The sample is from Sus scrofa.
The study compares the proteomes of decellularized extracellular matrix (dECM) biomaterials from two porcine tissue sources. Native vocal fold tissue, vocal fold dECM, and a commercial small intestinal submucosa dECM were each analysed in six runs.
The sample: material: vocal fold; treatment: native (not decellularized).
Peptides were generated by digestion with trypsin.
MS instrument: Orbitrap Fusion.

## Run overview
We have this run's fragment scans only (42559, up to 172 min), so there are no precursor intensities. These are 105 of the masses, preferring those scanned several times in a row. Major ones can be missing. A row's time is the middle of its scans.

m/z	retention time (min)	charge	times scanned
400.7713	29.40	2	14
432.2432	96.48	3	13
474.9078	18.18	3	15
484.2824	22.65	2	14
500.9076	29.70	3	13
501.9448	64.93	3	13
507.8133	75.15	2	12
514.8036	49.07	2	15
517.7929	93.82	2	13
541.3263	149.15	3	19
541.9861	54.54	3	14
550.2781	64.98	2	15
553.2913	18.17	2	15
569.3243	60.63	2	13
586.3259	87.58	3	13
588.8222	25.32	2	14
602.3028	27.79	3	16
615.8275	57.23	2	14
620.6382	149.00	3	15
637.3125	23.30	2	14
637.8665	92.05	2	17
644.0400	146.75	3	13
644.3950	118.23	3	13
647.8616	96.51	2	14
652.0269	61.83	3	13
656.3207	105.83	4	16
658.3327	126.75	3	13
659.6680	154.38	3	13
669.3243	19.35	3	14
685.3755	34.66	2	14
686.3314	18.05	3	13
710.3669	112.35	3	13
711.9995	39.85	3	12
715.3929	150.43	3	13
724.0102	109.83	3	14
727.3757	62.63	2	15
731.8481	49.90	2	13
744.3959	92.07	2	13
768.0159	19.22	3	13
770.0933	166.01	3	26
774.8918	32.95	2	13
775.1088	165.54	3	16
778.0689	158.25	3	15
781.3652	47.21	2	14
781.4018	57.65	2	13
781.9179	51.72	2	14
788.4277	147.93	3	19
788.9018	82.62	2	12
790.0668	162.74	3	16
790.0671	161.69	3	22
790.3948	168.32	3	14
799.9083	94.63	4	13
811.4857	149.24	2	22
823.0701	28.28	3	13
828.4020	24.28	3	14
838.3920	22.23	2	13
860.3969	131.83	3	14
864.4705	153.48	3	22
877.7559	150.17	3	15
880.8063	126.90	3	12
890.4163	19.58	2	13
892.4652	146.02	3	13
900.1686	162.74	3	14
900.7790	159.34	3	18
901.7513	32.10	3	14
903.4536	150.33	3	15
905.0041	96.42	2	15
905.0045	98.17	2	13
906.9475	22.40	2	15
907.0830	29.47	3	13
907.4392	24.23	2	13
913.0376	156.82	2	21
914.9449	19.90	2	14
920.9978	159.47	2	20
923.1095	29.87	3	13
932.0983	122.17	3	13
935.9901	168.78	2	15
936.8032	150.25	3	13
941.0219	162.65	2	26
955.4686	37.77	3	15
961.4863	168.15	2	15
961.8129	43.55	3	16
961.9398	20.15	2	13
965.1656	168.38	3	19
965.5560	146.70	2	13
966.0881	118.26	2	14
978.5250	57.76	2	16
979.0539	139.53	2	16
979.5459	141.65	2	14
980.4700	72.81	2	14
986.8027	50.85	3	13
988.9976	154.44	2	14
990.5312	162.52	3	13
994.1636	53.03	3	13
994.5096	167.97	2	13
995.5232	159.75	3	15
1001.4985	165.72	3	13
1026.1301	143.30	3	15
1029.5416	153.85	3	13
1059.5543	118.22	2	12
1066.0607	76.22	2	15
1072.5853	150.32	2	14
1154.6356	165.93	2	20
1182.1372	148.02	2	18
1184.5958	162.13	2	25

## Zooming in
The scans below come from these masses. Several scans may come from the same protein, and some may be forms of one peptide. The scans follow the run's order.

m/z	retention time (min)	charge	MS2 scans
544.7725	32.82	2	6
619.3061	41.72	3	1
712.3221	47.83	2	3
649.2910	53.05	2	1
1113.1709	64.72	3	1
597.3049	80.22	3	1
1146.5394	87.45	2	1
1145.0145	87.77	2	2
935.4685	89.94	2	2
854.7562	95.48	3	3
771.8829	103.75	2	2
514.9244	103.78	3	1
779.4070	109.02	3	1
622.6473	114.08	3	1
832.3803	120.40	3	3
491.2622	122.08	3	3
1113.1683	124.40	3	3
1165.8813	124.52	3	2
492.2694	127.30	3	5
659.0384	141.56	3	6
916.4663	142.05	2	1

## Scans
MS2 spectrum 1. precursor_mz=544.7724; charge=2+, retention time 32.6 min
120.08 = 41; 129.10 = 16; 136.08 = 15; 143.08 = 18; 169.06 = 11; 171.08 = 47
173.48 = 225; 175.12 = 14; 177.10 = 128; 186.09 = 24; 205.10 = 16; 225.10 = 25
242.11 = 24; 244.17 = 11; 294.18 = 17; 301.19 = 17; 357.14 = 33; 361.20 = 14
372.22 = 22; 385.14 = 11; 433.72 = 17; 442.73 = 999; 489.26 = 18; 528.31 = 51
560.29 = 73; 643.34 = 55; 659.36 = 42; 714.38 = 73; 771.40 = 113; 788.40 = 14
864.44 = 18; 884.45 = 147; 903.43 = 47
Proposed sequence: SHLDNIDFK (good)
Matched peaks: Imm-F at 120.08 | y1-H2O+ at 129.10 | b2+ at 225.10 | y2+ at 294.18 | y7+ at 864.44

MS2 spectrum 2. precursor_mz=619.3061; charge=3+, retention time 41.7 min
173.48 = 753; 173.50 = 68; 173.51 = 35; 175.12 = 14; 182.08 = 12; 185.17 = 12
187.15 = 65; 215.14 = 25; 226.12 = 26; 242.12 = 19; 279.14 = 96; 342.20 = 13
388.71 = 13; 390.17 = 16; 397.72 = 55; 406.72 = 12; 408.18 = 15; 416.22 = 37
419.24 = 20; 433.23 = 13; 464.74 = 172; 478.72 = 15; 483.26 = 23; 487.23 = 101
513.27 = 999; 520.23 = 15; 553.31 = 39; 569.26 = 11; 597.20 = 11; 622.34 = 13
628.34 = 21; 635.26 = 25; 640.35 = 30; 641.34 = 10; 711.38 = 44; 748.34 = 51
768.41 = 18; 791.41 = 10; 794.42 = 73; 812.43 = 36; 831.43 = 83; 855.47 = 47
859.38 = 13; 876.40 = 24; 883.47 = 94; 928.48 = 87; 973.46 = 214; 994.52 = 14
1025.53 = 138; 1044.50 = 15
Proposed sequence: DRAPLSATAPQLDDEEK (firm)
Matched peaks: b8-H2O++ at 397.72 | b8++ at 406.72 | b9-H2O++ at 433.23 | y8-NH3++ at 478.72 | y8++ at 487.23 | y4+ at 520.23 | b5+ at 553.31 | int. PQLDD at 569.26 | b6-H2O+ at 622.34 | y5+ at 635.26 | b6+ at 640.35 | b7+ at 711.38 | y6+ at 748.34 | b8-H2O+ at 794.42 | b8+ at 812.43 | a9+ at 855.47 | y7-NH3+ at 859.38 | y7+ at 876.40 | b9+ at 883.47 | y8+ at 973.46 | y9+ at 1044.50

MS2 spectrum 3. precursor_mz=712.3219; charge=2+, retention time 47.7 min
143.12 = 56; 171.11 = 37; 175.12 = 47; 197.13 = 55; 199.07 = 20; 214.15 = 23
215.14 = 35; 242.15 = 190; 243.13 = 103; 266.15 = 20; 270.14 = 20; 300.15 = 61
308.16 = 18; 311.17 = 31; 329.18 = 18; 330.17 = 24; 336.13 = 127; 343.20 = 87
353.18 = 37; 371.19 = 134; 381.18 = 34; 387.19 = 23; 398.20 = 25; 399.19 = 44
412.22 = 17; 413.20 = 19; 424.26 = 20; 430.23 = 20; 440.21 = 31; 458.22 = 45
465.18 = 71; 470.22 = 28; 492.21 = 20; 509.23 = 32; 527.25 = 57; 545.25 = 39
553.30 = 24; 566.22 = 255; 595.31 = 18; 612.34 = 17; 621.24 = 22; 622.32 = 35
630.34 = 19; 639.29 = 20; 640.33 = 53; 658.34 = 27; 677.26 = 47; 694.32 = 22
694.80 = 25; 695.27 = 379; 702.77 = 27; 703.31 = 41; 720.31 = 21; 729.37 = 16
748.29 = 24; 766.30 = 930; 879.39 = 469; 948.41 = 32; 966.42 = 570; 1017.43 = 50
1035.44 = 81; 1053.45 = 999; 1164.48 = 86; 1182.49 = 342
Proposed sequence: AGLESSLAETEC[Carboxymethyl]R (firm)
Matched peaks: int. GL-CO at 143.12 | int. GL at 171.11 | y1+ at 175.12 | a3+ at 214.15 | int. LE-CO at 215.14 | b3+ at 242.15 | int. LE at 243.13 | int. GLE at 300.15 | int. LES at 330.17 | y2+ at 336.13 | a4+ at 343.20 | b4-H2O+ at 353.18 | b4+ at 371.19 | int. GLES at 387.19 | a5+ at 430.23 | b5-H2O+ at 440.21 | b5+ at 458.22 | y3+ at 465.18 | b6-H2O+ at 527.25 | b6+ at 545.25 | y4+ at 566.22 | a7+ at 630.34 | y11-H2O++ at 639.29 | b7-H2O+ at 640.33 | b7+ at 658.34 | y5-H2O+ at 677.26 | y5+ at 695.27 | prec-H2O++ at 703.31 | b8+ at 729.37 | y6-H2O+ at 748.29 | y6+ at 766.30 | y7+ at 879.39 | y8-H2O+ at 948.41 | y8+ at 966.42 | y9-H2O+ at 1035.44 | y9+ at 1053.45 | y10-H2O+ at 1164.48 | y10+ at 1182.49

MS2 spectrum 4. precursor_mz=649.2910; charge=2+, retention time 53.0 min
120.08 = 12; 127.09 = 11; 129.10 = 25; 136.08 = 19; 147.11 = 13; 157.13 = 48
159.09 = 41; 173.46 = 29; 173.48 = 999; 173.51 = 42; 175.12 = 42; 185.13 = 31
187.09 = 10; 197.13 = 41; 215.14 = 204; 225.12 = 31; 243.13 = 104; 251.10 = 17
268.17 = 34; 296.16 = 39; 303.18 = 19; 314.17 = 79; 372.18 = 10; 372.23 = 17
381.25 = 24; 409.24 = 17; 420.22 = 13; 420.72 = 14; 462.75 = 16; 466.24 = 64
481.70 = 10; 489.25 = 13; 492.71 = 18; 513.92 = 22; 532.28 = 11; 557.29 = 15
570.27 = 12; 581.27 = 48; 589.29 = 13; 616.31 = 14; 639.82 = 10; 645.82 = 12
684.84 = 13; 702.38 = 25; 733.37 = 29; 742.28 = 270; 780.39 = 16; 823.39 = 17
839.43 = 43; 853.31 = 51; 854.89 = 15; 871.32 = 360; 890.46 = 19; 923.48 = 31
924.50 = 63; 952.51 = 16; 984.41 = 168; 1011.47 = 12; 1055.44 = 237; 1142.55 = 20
Proposed sequence: ELALEC[Carboxymethyl]DYQR (firm)
Matched peaks: Imm-Y at 136.08 | int. LA-CO at 157.13 | y1+ at 175.12 | int. LA at 185.13 | a2+ at 215.14 | b2-H2O+ at 225.12 | b2+ at 243.13 | b3-H2O+ at 296.16 | y2+ at 303.18 | b3+ at 314.17 | b4-H2O+ at 409.24 | y3+ at 466.24 | y7++ at 492.71 | y4+ at 581.27 | y5+ at 742.28 | y6-H2O+ at 853.31 | y6+ at 871.32 | y7+ at 984.41 | y8+ at 1055.44

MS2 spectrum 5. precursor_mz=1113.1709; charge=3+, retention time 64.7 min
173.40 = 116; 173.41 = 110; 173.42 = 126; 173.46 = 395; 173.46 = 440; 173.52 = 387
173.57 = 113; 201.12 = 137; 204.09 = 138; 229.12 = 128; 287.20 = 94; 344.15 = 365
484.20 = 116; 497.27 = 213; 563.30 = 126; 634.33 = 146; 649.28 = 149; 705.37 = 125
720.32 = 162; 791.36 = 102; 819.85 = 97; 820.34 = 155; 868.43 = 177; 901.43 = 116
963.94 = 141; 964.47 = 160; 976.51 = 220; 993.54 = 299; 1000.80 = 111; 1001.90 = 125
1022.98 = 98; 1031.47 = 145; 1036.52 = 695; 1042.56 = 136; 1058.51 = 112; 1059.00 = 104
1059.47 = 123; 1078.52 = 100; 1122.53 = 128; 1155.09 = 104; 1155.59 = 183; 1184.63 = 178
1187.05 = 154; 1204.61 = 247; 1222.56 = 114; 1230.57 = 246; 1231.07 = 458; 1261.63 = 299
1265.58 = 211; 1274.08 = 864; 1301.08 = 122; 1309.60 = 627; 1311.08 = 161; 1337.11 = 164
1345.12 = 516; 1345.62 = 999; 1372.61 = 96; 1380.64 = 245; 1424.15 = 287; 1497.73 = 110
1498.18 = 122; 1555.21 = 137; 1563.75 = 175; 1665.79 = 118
Proposed sequence: VEDFSAAASSEQAQDHTSSQGPAPAYAASGPFR (firm)
Matched peaks: a2+ at 201.12 | b2+ at 229.12 | b3+ at 344.15 | y5+ at 563.30 | y6+ at 634.33 | b6+ at 649.28 | y7+ at 705.37 | b7+ at 720.32 | b8+ at 791.36 | y8+ at 868.43 | y18++ at 901.43 | y20++ at 1022.98 | y10+ at 1036.52 | y21++ at 1058.51 | y22++ at 1122.53 | y23++ at 1187.05 | y12+ at 1204.61 | y24++ at 1230.57 | y24++ 13C at 1231.07 | y13+ at 1261.63 | y25-NH3++ at 1265.58 | y25++ at 1274.08 | y26-NH3++ at 1301.08 | y26++ at 1309.60 | y27++ at 1345.12 | y27++ 13C at 1345.62 | y28++ at 1380.64 | y29++ at 1424.15 | y31++ at 1555.21 | y16+ at 1563.75

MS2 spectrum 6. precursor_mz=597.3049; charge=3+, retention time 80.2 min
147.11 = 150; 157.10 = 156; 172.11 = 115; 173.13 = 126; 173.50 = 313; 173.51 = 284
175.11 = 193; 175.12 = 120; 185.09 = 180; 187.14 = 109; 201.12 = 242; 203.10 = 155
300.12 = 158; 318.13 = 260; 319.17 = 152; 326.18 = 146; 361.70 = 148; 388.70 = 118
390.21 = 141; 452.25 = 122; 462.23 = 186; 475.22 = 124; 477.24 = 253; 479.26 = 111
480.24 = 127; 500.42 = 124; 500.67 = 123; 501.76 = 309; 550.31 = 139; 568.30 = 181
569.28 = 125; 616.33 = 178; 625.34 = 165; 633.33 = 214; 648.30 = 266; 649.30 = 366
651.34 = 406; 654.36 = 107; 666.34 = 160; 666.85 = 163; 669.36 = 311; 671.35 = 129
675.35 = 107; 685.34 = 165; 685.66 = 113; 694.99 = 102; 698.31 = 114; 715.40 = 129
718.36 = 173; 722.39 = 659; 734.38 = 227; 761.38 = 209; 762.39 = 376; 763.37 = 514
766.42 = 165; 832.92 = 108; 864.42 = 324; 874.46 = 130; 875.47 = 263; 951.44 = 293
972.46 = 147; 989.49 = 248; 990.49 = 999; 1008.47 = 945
Proposed sequence: QAPSIATIGSTC[Carboxymethyl]DLNLK (good)
Matched peaks: y1+ at 147.11 | a2+ at 172.11 | b5-H2O+ at 479.26 | b5-NH3+ at 480.24 | b6-H2O+ at 550.31 | b6+ at 568.30 | b7-H2O+ at 651.34 | b7+ at 669.36 | y6+ at 763.37 | y7+ at 864.42 | y8+ at 951.44 | y9+ at 1008.47

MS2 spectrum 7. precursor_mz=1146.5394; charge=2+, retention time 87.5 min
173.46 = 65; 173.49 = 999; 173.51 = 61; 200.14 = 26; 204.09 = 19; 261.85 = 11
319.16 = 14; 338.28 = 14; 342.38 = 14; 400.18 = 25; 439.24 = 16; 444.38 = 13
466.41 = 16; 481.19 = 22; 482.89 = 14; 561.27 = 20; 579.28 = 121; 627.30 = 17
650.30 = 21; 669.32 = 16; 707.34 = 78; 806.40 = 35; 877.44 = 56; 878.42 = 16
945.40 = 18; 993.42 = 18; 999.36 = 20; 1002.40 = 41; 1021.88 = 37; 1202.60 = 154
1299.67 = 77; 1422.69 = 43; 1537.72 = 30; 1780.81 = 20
Proposed sequence: NIGDINQDGYPDIAVGAPYDGK (good)
Matched peaks: a2+ at 200.14 | y3+ at 319.16 | b4+ at 400.18 | y5-H2O+ at 561.27 | y5+ at 579.28 | y6+ at 650.30 | y7+ at 707.34 | y8+ at 806.40 | y9+ at 877.44 | y12+ at 1202.60 | y14+ at 1422.69 | y15+ at 1537.72

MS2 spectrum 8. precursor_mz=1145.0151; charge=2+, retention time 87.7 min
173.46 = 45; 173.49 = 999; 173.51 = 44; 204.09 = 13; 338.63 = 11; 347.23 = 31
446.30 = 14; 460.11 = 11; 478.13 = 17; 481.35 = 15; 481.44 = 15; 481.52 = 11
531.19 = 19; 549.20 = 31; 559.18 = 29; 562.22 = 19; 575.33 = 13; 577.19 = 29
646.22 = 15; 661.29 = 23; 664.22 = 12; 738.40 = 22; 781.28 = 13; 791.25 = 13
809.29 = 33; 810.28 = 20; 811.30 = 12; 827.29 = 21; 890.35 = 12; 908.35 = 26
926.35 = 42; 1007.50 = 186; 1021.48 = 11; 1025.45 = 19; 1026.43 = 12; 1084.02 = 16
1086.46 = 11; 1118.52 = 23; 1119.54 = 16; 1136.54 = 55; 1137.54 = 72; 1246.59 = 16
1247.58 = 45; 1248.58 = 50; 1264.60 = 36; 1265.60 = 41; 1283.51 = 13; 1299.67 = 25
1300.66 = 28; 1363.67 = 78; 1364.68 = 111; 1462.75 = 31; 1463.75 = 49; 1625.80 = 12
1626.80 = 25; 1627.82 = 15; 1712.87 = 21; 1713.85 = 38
Proposed sequence: DGSC[Carboxymethyl]GVSYVVQEPGDYEVSIK (firm)
Matched peaks: y3+ at 347.23 | y4+ at 446.30 | b5-H2O+ at 460.11 | b5+ at 478.13 | a6+ at 549.20 | b6-H2O+ at 559.18 | y5+ at 575.33 | b6+ at 577.19 | b7-H2O+ at 646.22 | int. PGDYEV at 661.29 | b7+ at 664.22 | y6+ at 738.40 | b8-H2O+ at 809.29 | b8+ at 827.29 | b9-H2O+ at 908.35 | b9+ at 926.35 | y9+ at 1007.50 | y10-H2O+ at 1118.52 | y10+ at 1136.54 | y10+ 13C at 1137.54 | y11-H2O+ at 1246.59 | y11-NH3+ at 1247.58 | y11-NH3+ 13C at 1248.58 | y11+ at 1264.60 | y11+ 13C at 1265.60 | y12+ at 1363.67 | y12+ 13C at 1364.68 | y13+ at 1462.75 | y13+ 13C at 1463.75 | y14+ at 1625.80 | y15+ at 1712.87

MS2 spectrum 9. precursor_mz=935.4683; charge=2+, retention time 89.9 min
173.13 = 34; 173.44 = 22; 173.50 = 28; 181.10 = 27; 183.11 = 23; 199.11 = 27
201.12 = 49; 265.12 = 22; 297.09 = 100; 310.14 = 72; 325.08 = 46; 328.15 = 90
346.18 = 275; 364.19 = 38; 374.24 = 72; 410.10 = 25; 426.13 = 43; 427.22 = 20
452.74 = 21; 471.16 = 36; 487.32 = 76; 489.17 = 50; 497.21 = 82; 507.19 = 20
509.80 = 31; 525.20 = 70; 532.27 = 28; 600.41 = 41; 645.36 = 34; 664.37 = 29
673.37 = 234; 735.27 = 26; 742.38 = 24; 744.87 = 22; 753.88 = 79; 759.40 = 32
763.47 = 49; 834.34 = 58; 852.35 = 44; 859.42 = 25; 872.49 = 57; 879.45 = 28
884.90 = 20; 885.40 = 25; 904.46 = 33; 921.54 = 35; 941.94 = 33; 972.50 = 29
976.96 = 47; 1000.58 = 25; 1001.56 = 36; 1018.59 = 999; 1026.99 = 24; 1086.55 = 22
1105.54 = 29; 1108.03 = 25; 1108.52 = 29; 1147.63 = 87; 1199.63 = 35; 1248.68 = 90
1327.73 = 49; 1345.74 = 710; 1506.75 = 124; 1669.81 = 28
Proposed sequence: VTYC[Carboxymethyl]PTEPGTYIINIK (firm)
Matched peaks: a2+ at 173.13 | int. PT-H2O at 181.10 | b2-H2O+ at 183.11 | int. PT at 199.11 | b2+ at 201.12 | int. TY at 265.12 | int. YC[Carboxymethyl]-CO at 297.09 | int. PTE-H2O at 310.14 | int. YC[Carboxymethyl] at 325.08 | int. PTE at 328.15 | b3-H2O+ at 346.18 | b3+ at 364.19 | y3+ at 374.24 | int. TYC[Carboxymethyl] at 426.13 | y4+ at 487.32 | int. C[Carboxymethyl]PTE at 489.17 | a4+ at 497.21 | b4-H2O+ at 507.19 | y9++ at 509.80 | b4+ at 525.20 | int. PGTYI at 532.27 | y5+ at 600.41 | int. PGTYII at 645.36 | y12-H2O++ at 664.37 | y12++ at 673.37 | y13-H2O++ at 744.87 | y13++ at 753.88 | y6+ at 763.47 | b7-H2O+ at 834.34 | b7+ at 852.35 | y8+ at 921.54 | y9-H2O+ at 1000.58 | y9-NH3+ at 1001.56 | y9+ at 1018.59 | y10+ at 1147.63 | y11+ at 1248.68 | y12-H2O+ at 1327.73 | y12+ at 1345.74 | y13+ at 1506.75 | y14+ at 1669.81

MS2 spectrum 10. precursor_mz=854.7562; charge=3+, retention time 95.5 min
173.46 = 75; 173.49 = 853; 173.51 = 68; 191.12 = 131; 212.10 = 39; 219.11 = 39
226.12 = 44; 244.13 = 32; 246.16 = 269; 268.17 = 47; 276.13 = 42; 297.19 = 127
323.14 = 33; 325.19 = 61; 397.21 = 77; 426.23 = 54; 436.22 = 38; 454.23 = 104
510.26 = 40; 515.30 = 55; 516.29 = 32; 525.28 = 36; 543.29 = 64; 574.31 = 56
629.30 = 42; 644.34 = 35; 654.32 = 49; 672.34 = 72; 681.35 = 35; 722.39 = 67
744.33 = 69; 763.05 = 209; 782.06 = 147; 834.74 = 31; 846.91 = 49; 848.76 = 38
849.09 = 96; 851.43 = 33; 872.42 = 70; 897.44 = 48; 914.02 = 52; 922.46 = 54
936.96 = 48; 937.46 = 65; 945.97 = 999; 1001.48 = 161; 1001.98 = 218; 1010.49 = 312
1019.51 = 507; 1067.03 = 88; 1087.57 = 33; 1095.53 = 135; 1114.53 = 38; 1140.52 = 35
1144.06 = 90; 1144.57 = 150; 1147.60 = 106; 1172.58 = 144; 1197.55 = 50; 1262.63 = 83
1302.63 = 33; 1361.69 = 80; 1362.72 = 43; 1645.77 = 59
Proposed sequence: AFGPGLEPTGC[Carboxymethyl]IVDKPAEFTIDAR (firm)
Matched peaks: a2+ at 191.12 | int. GPG at 212.10 | b2+ at 219.11 | int. DK at 244.13 | y2+ at 246.16 | int. PGL at 268.17 | b3+ at 276.13 | int. KPA at 297.19 | int. GPGL at 325.19 | int. PGLE at 397.21 | int. KPAE at 426.23 | y9++ at 510.26 | a6+ at 515.30 | b6-H2O+ at 525.28 | b6+ at 543.29 | y10++ at 574.31 | int. PTGC[Carboxymethyl]IV at 629.30 | a7+ at 644.34 | b7-H2O+ at 654.32 | b7+ at 672.34 | y12++ at 681.35 | y6+ at 722.39 | y21+++ at 763.05 | y22+++ at 782.06 | y15++ at 846.91 | prec-H2O+++ at 848.76 | prec-NH3+++ at 849.09 | y7+ at 851.43 | y16++ at 897.44 | y8+ at 922.46 | y17-H2O++ at 936.96 | y17-NH3++ at 937.46 | y17++ at 945.97 | y18-H2O++ at 1001.48 | y18-NH3++ at 1001.98 | y18++ at 1010.49 | y9+ at 1019.51 | y19++ at 1067.03 | y20++ at 1095.53 | y21++ at 1144.06 | y21++ 13C at 1144.57 | y10+ at 1147.60 | y22++ at 1172.58 | y11+ at 1262.63 | y12+ at 1361.69

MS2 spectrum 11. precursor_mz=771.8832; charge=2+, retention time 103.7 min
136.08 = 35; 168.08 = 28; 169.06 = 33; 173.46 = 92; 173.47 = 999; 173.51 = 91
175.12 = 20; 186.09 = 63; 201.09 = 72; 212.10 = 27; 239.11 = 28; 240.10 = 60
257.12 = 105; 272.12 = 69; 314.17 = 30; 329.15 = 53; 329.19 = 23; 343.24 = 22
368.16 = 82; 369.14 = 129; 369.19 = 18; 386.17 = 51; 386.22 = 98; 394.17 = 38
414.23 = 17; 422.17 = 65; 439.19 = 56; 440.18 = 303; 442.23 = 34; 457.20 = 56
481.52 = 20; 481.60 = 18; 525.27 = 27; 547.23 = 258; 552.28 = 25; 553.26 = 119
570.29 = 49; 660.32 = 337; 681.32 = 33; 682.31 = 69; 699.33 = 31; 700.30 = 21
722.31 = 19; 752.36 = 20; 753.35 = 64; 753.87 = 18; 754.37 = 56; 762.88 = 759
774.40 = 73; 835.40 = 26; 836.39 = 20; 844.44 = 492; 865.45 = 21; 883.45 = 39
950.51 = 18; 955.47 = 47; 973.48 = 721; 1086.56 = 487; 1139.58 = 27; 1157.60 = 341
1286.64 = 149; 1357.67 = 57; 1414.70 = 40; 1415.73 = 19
Proposed sequence: QGAEALEALLC[Carboxymethyl]GGPR (firm)
Matched peaks: b2-H2O+ at 168.08 | b2-NH3+ at 169.06 | y1+ at 175.12 | b2+ at 186.09 | int. AE at 201.09 | int. GGP at 212.10 | b3-H2O+ at 239.11 | b3-NH3+ at 240.10 | b3+ at 257.12 | int. AEA at 272.12 | int. EAL at 314.17 | int. GAEA at 329.15 | y3+ at 329.19 | b4-H2O+ at 368.16 | b4-NH3+ at 369.14 | y4-NH3+ at 369.19 | b4+ at 386.17 | y4+ at 386.22 | b5-H2O+ at 439.19 | b5-NH3+ at 440.18 | b5+ at 457.20 | y5+ at 547.23 | b6-H2O+ at 552.28 | b6-NH3+ at 553.26 | b6+ at 570.29 | y6+ at 660.32 | b7-H2O+ at 681.32 | b7-NH3+ at 682.31 | b7+ at 699.33 | b8-H2O+ at 752.36 | b8-NH3+ at 753.35 | prec-H2O++ at 762.88 | y8+ at 844.44 | b9-H2O+ at 865.45 | b9+ at 883.45 | y9-H2O+ at 955.47 | y9+ at 973.48 | y10+ at 1086.56 | y11-H2O+ at 1139.58 | y11+ at 1157.60 | y12+ at 1286.64 | y13+ at 1357.67 | y14+ at 1414.70

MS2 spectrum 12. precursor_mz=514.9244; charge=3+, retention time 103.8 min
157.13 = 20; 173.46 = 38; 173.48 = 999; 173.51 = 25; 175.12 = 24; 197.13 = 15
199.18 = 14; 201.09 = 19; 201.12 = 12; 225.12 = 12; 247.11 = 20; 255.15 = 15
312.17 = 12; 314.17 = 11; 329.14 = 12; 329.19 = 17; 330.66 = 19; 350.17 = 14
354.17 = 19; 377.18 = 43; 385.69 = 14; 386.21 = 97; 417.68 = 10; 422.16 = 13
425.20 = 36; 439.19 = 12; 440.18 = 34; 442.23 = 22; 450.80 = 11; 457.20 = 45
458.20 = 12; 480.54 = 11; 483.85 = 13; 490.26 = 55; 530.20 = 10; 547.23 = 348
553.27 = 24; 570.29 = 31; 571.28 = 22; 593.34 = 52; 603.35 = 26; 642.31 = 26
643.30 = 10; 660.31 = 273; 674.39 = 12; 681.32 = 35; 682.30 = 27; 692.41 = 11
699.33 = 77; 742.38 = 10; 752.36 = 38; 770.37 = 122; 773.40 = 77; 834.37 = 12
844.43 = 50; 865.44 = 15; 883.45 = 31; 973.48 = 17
The same neutral mass as scan 11, at another charge and at about the same time. Recurring here: that scan's b9+, y1+, y3+, y4+, y5+, y6+, y8+ and y9+.
Proposed sequence: QGAEALEALLC[Carboxymethyl]GGPR (firm)
Matched peaks: y1+ at 175.12 | int. AE at 201.09 | y2-NH3+ at 255.15 | y3-NH3+ at 312.17 | int. EAL at 314.17 | int. GAEA at 329.14 | y3+ at 329.19 | y6++ at 330.66 | y4+ at 386.21 | b5-H2O+ at 439.19 | b5-NH3+ at 440.18 | b5+ at 457.20 | y5-NH3+ at 530.20 | y5+ at 547.23 | b6-NH3+ at 553.27 | b6+ at 570.29 | y6+ at 660.31 | b7-H2O+ at 681.32 | b7-NH3+ at 682.30 | b7+ at 699.33 | b8-H2O+ at 752.36 | b8+ at 770.37 | y7+ at 773.40 | y8+ at 844.43 | b9-H2O+ at 865.44 | b9+ at 883.45 | y9+ at 973.48

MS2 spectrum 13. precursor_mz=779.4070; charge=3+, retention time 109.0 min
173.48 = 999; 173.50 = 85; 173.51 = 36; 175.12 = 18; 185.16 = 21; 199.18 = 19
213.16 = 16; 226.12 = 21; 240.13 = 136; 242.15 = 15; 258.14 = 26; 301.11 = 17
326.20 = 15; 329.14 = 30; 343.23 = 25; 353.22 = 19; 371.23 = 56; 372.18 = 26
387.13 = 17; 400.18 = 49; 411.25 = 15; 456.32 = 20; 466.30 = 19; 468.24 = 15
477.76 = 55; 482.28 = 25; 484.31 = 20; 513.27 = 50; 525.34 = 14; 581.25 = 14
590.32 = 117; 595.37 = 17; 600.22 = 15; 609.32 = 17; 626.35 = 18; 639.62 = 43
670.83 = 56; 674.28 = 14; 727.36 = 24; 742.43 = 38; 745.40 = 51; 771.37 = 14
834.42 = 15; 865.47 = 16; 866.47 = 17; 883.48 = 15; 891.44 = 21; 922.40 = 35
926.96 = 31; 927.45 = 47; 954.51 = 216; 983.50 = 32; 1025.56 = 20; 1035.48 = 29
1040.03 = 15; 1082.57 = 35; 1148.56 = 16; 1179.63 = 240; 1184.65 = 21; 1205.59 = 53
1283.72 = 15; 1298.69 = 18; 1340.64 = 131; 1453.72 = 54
Proposed sequence: GTVLLADNVIC[Carboxymethyl]PGAPDFLAHVR (firm)
Matched peaks: y1+ at 175.12 | int. VL-CO at 185.16 | int. VL at 213.16 | int. PGA at 226.12 | b3-H2O+ at 240.13 | b3+ at 258.14 | int. ADN at 301.11 | int. DNV at 329.14 | a4+ at 343.23 | b4-H2O+ at 353.22 | b4+ at 371.23 | int. C[Carboxymethyl]PGA at 387.13 | int. ADNV at 400.18 | y3+ at 411.25 | a5+ at 456.32 | b5-H2O+ at 466.30 | y8++ at 477.76 | y4+ at 482.28 | b5+ at 484.31 | y11++ at 590.32 | y5+ at 595.37 | y12++ at 670.83 | y13++ at 727.36 | y6+ at 742.43 | b9-H2O+ at 865.47 | b9-NH3+ at 866.47 | b9+ at 883.48 | y16++ at 891.44 | y17++ at 926.96 | y17++ 13C at 927.45 | y8+ at 954.51 | y18++ at 983.50 | y9+ at 1025.56 | y19++ at 1040.03 | y10+ at 1082.57 | y11+ at 1179.63 | y12+ at 1340.64 | y13+ at 1453.72

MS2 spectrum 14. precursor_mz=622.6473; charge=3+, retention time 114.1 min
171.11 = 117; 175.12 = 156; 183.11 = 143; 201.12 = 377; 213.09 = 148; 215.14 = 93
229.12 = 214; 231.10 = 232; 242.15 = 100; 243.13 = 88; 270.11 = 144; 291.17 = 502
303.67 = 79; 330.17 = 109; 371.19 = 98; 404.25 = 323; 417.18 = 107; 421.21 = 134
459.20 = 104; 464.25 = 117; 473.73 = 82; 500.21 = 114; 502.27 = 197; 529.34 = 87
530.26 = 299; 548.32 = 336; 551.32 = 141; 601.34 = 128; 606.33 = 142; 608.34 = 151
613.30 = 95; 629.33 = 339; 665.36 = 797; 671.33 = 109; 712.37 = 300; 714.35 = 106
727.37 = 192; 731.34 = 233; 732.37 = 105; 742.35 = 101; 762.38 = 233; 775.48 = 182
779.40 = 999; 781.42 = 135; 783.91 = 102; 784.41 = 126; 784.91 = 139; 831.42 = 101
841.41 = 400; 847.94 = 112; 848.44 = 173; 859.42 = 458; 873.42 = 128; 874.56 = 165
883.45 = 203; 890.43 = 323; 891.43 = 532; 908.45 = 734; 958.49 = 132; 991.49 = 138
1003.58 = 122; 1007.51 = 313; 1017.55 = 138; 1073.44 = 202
Proposed sequence: GPDFLVTEVENGGFLGSK (firm)
Matched peaks: int. LG at 171.11 | int. VT-H2O at 183.11 | int. VT at 201.12 | int. PD at 213.09 | int. EV at 229.12 | int. TE at 231.10 | b3+ at 270.11 | y3+ at 291.17 | y4+ at 404.25 | b4+ at 417.18 | a5+ at 502.27 | b5+ at 530.26 | y5+ at 551.32 | a6+ at 601.34 | y6+ at 608.34 | b6+ at 629.33 | y7+ at 665.36 | b7-H2O+ at 712.37 | y8-NH3+ at 762.38 | y8+ at 779.40 | a8+ at 831.42 | b8-H2O+ at 841.41 | b8+ at 859.42 | y9-H2O+ at 890.43 | y9-NH3+ at 891.43 | y9+ at 908.45 | b9+ at 958.49 | y10+ at 1007.51

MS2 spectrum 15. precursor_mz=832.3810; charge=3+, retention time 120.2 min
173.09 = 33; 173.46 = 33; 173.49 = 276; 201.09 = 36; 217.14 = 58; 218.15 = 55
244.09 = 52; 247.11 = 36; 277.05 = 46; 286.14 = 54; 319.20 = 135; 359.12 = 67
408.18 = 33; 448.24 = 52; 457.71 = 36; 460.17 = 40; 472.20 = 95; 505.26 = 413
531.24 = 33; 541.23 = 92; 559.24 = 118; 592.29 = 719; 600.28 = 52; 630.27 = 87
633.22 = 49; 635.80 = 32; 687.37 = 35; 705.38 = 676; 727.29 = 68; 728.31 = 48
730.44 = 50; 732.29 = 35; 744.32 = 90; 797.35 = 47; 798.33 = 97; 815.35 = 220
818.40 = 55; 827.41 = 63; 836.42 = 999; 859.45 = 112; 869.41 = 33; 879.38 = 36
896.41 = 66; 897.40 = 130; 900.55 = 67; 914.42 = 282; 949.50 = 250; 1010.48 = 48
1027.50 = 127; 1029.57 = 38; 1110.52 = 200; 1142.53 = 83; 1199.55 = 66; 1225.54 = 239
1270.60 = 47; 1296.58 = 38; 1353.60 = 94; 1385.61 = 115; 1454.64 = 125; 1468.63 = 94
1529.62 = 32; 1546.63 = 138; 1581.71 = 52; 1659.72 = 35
Proposed sequence: AEGSDVANAVLDGADC[Carboxymethyl]IMLSGETAK (firm)
Matched peaks: a2+ at 173.09 | b2+ at 201.09 | y2+ at 218.15 | int. DGA at 244.09 | int. DC[Carboxymethyl] at 277.05 | int. DVA at 286.14 | y3+ at 319.20 | int. DGAD at 359.12 | y4+ at 448.24 | b5+ at 460.17 | y5+ at 505.26 | a6+ at 531.24 | b6-H2O+ at 541.23 | b6+ at 559.24 | y6+ at 592.29 | b7+ at 630.27 | y7-H2O+ at 687.37 | y7+ at 705.38 | b8-NH3+ at 727.29 | b8+ at 744.32 | b9-H2O+ at 797.35 | b9-NH3+ at 798.33 | b9+ at 815.35 | y8-H2O+ at 818.40 | y8+ at 836.42 | b10-H2O+ at 896.41 | b10-NH3+ at 897.40 | b10+ at 914.42 | y9+ at 949.50 | b11-NH3+ at 1010.48 | b11+ at 1027.50 | y10+ at 1110.52 | b12+ at 1142.53 | b13+ at 1199.55 | y11+ at 1225.54 | b14+ at 1270.60 | y12+ at 1296.58 | y13+ at 1353.60 | b15+ at 1385.61 | y14+ at 1468.63 | b16-NH3+ at 1529.62 | b16+ at 1546.63 | y15+ at 1581.71 | b17+ at 1659.72

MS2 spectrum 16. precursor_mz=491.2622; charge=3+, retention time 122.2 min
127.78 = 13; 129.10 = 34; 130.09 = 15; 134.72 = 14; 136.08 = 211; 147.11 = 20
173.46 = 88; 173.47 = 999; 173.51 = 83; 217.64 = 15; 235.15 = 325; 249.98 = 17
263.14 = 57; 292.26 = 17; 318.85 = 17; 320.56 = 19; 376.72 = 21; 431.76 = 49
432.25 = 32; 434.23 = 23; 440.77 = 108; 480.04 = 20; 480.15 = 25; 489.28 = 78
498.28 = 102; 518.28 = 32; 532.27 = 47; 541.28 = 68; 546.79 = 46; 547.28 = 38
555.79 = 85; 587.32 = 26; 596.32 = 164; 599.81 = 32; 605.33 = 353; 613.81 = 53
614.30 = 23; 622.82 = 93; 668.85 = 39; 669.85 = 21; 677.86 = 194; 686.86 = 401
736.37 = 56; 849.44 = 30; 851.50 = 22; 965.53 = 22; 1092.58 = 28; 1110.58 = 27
Proposed sequence: VYVDDGLISLLVK and a calcium ion in place of two protons (+37.947 Da), position not fixed by the fragments (tentative)
Matched peaks: y1-H2O+ at 129.10 | y1-NH3+ at 130.09 | Imm-Y at 136.08 | y1+ at 147.11 | a2+ at 235.15 | b2+ at 263.14 | y9-H2O++ at 489.28 | y9++ at 498.28 | y10-H2O++ at 546.79 | y10-NH3++ at 547.28 | y10++ at 555.79 | y11-H2O++ at 596.32 | y11++ at 605.33 | y12-H2O++ at 677.86 | y12++ at 686.86 | y10+ at 1110.58

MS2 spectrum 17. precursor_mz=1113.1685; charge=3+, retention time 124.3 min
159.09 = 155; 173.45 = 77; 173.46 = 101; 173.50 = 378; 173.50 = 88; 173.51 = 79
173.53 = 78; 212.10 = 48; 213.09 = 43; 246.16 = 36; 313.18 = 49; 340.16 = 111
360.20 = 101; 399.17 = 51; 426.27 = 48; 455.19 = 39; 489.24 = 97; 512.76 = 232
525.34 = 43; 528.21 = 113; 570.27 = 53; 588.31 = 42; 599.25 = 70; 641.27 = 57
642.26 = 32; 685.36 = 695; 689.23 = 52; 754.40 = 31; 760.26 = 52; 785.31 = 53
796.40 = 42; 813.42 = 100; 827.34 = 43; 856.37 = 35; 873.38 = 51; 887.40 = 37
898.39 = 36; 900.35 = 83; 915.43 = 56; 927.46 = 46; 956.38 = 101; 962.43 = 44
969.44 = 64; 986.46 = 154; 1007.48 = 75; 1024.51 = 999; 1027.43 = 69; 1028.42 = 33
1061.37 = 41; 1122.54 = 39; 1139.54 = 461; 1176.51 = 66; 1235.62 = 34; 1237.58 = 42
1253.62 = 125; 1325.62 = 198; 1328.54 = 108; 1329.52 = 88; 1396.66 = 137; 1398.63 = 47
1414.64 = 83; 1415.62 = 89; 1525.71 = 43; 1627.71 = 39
Proposed sequence: ALGALVDNC[Carboxymethyl]APGLC[Carboxymethyl]PDWEAWDPNQPVENAR (firm)
Matched peaks: Imm-W at 159.09 | int. PN at 212.10 | int. PD at 213.09 | y2+ at 246.16 | b4+ at 313.18 | int. PNQ at 340.16 | y3+ at 360.20 | int. PDW at 399.17 | b5+ at 426.27 | int. DPNQ at 455.19 | y4+ at 489.24 | y9++ at 512.76 | b6+ at 525.34 | int. PDWE at 528.21 | y10++ at 570.27 | y5+ at 588.31 | int. PDWEA at 599.25 | y6+ at 685.36 | b8+ at 754.40 | y7-NH3+ at 796.40 | y7+ at 813.42 | b9-NH3+ at 898.39 | b9+ at 915.43 | y8+ at 927.46 | y16++ at 962.43 | b10-NH3+ at 969.44 | b10+ at 986.46 | y9-NH3+ at 1007.48 | y9+ at 1024.51 | y10+ at 1139.54 | y20++ at 1176.51 | b13-H2O+ at 1235.62 | b13+ at 1253.62 | y11+ at 1325.62 | y12+ at 1396.66 | b14+ at 1414.64 | y13+ at 1525.71

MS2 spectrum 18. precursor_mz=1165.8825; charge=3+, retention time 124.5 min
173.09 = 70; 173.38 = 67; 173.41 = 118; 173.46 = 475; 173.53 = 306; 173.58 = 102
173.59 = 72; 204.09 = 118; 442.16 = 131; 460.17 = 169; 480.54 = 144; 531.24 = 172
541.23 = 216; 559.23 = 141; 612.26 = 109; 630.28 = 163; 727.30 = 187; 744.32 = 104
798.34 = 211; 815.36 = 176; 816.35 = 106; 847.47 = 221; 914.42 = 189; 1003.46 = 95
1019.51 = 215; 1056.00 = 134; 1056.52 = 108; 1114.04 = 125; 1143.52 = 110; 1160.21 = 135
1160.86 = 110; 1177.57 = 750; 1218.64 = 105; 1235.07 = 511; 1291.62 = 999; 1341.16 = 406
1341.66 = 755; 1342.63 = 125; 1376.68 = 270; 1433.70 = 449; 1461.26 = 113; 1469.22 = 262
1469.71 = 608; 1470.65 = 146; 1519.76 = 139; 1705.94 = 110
Relative to scan 15, this peptide measures about 1000.50 Da heavier. The peaks in common include scan 15's b5+, b6+, b7+, b8+, b9+ and b10+. Shifted by that mass: that scan's y2+ to 1218.64 (y11+ here).
Proposed sequence: AEGSDVANAVLDGADC[Carboxymethyl]IMLSGETAKGDYPLEAVR (good)
Matched peaks: a2+ at 173.09 | b5-H2O+ at 442.16 | b5+ at 460.17 | a6+ at 531.24 | b6-H2O+ at 541.23 | b6+ at 559.23 | b7-H2O+ at 612.26 | b7+ at 630.28 | b8-NH3+ at 727.30 | b8+ at 744.32 | b9-NH3+ at 798.34 | b9+ at 815.36 | y7+ at 847.47 | b10+ at 914.42 | y9+ at 1019.51 | y19++ at 1056.00 | prec-NH3+++ at 1160.21 | y22++ at 1177.57 | y11+ at 1218.64 | y23++ at 1235.07 | y24++ at 1291.62 | y25++ at 1341.16 | y25++ 13C at 1341.66 | y26++ at 1376.68 | y27++ at 1433.70 | y28++ at 1469.22 | y28++ 13C at 1469.71

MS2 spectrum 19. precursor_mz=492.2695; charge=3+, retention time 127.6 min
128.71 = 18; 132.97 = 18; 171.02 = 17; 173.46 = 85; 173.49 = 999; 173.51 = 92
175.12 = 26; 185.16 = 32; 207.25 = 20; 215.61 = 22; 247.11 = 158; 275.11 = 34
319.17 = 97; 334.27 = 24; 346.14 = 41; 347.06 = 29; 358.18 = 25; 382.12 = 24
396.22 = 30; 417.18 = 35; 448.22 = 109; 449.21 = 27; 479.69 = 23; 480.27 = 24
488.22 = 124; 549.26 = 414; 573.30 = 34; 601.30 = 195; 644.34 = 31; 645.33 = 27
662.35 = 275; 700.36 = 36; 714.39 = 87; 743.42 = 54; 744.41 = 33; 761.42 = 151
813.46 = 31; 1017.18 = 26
Proposed sequence: C[Carboxymethyl]LAAALIVLTESGR (firm)
Matched peaks: y1+ at 175.12 | a2+ at 247.11 | b2+ at 275.11 | y3+ at 319.17 | b3+ at 346.14 | b4+ at 417.18 | y4+ at 448.22 | b5+ at 488.22 | y5+ at 549.26 | a6+ at 573.30 | b6+ at 601.30 | y6-H2O+ at 644.34 | y6-NH3+ at 645.33 | y6+ at 662.35 | b7+ at 714.39 | y7+ at 761.42 | b8+ at 813.46

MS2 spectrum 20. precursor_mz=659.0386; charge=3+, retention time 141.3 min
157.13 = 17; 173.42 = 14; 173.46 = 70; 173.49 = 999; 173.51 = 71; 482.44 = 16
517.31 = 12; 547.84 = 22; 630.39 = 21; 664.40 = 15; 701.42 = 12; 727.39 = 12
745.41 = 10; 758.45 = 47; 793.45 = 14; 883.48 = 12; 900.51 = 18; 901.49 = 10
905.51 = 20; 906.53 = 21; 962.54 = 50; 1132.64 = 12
Proposed sequence: LANFGGLAVGLGFGALAEVAK (good)
Matched peaks: a2+ at 157.13 | y5+ at 517.31 | y6+ at 630.39 | y7+ at 701.42 | b8-NH3+ at 727.39 | y8+ at 758.45 | b10-NH3+ at 883.48 | b10+ at 900.51 | y9+ at 905.51 | y10+ at 962.54 | y12+ at 1132.64

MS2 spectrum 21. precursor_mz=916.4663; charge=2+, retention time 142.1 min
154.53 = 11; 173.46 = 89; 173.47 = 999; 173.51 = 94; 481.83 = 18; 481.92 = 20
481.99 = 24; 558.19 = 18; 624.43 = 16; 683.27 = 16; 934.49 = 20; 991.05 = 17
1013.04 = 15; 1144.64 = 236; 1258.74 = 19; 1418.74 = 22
Proposed sequence: GIDQC[Carboxymethyl]IPLFVEAALER (tentative)
Matched peaks: b5-NH3+ at 558.19 | y8+ at 934.49 | y10+ at 1144.64 | y12+ at 1418.74

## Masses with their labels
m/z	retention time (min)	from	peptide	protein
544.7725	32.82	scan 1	SHLDNIDFK	Adenylosuccinate lyase (A0A8D1VTJ1)
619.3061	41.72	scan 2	DRAPLSATAPQLDDEEK	DUF3456 domain-containing protein (A0A4X1VBV2)
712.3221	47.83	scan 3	AGLESSLAETEC[Carboxymethyl]R	KRT15 (or a close relative)
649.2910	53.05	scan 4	ELALEC[Carboxymethyl]DYQR	COQ8A
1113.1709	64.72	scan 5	VEDFSAAASSEQAQDHTSSQGPAPAYAASGPFR	COQ8A
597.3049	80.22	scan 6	QAPSIATIGSTC[Carboxymethyl]DLNLK	Filamin-C isoform b (A0A480U5F8)
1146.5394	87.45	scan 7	NIGDINQDGYPDIAVGAPYDGK	Integrin alpha-6 (A0A8D0U0F9)
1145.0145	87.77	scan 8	DGSC[Carboxymethyl]GVSYVVQEPGDYEVSIK	Filamin-C isoform b (A0A480U5F8)
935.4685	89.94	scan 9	VTYC[Carboxymethyl]PTEPGTYIINIK	Filamin-C isoform b (A0A480U5F8)
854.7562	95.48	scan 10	AFGPGLEPTGC[Carboxymethyl]IVDKPAEFTIDAR	Filamin-C isoform b (A0A480U5F8)
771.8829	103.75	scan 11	QGAEALEALLC[Carboxymethyl]GGPR	DUF3456 domain-containing protein (A0A4X1VBV2)
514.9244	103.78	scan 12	QGAEALEALLC[Carboxymethyl]GGPR	DUF3456 domain-containing protein (A0A4X1VBV2)
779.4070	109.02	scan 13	GTVLLADNVIC[Carboxymethyl]PGAPDFLAHVR	Catechol O-methyltransferase (A0A8D1T9I2)
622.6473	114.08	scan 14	GPDFLVTEVENGGFLGSK	PKM
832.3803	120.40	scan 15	AEGSDVANAVLDGADC[Carboxymethyl]IMLSGETAK	PKM
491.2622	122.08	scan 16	VYVDDGLISLLVK and a calcium ion in place of two protons (+37.947 Da), position not fixed by the fragments (only a guess)	PKM, if the peptide is right
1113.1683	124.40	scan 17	ALGALVDNC[Carboxymethyl]APGLC[Carboxymethyl]PDWEAWDPNQPVENAR	Filamin-C isoform b (A0A480U5F8)
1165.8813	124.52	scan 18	AEGSDVANAVLDGADC[Carboxymethyl]IMLSGETAKGDYPLEAVR	PKM
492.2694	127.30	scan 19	C[Carboxymethyl]LAAALIVLTESGR	PKM
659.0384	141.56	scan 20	LANFGGLAVGLGFGALAEVAK	COQ8A
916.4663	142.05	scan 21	GIDQC[Carboxymethyl]IPLFVEAALER (uncertain)	IPO7, if the peptide is right

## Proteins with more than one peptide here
- Scans 2, 11 and 12: 2 peptides of DUF3456 domain-containing protein (A0A4X1VBV2). These scans cover residues 31-47 and 169-183 of its 232 residues.
- Scans 4, 5 and 20: 3 peptides of Atypical kinase COQ8A, mitochondrial (COQ8A, A0A5G2R212). These scans cover residues 86-118, 206-226 and 430-439 of its 677 residues.
- Scans 6, 8, 9, 10 and 17: 5 peptides of Filamin-C isoform b (A0A480U5F8). These scans cover residues 191-220, 673-696, 2066-2081, 2111-2127 and 2334-2354 of its 2693 residues.
- Scans 14, 15, 18 and 19: 4 peptides of Multifunctional fusion protein (PKM, A0A8D0Y5R0). These scans cover residues 795-812, 949-982 and 1029-1042 of its 1137 residues. Scan 16 may belong here too.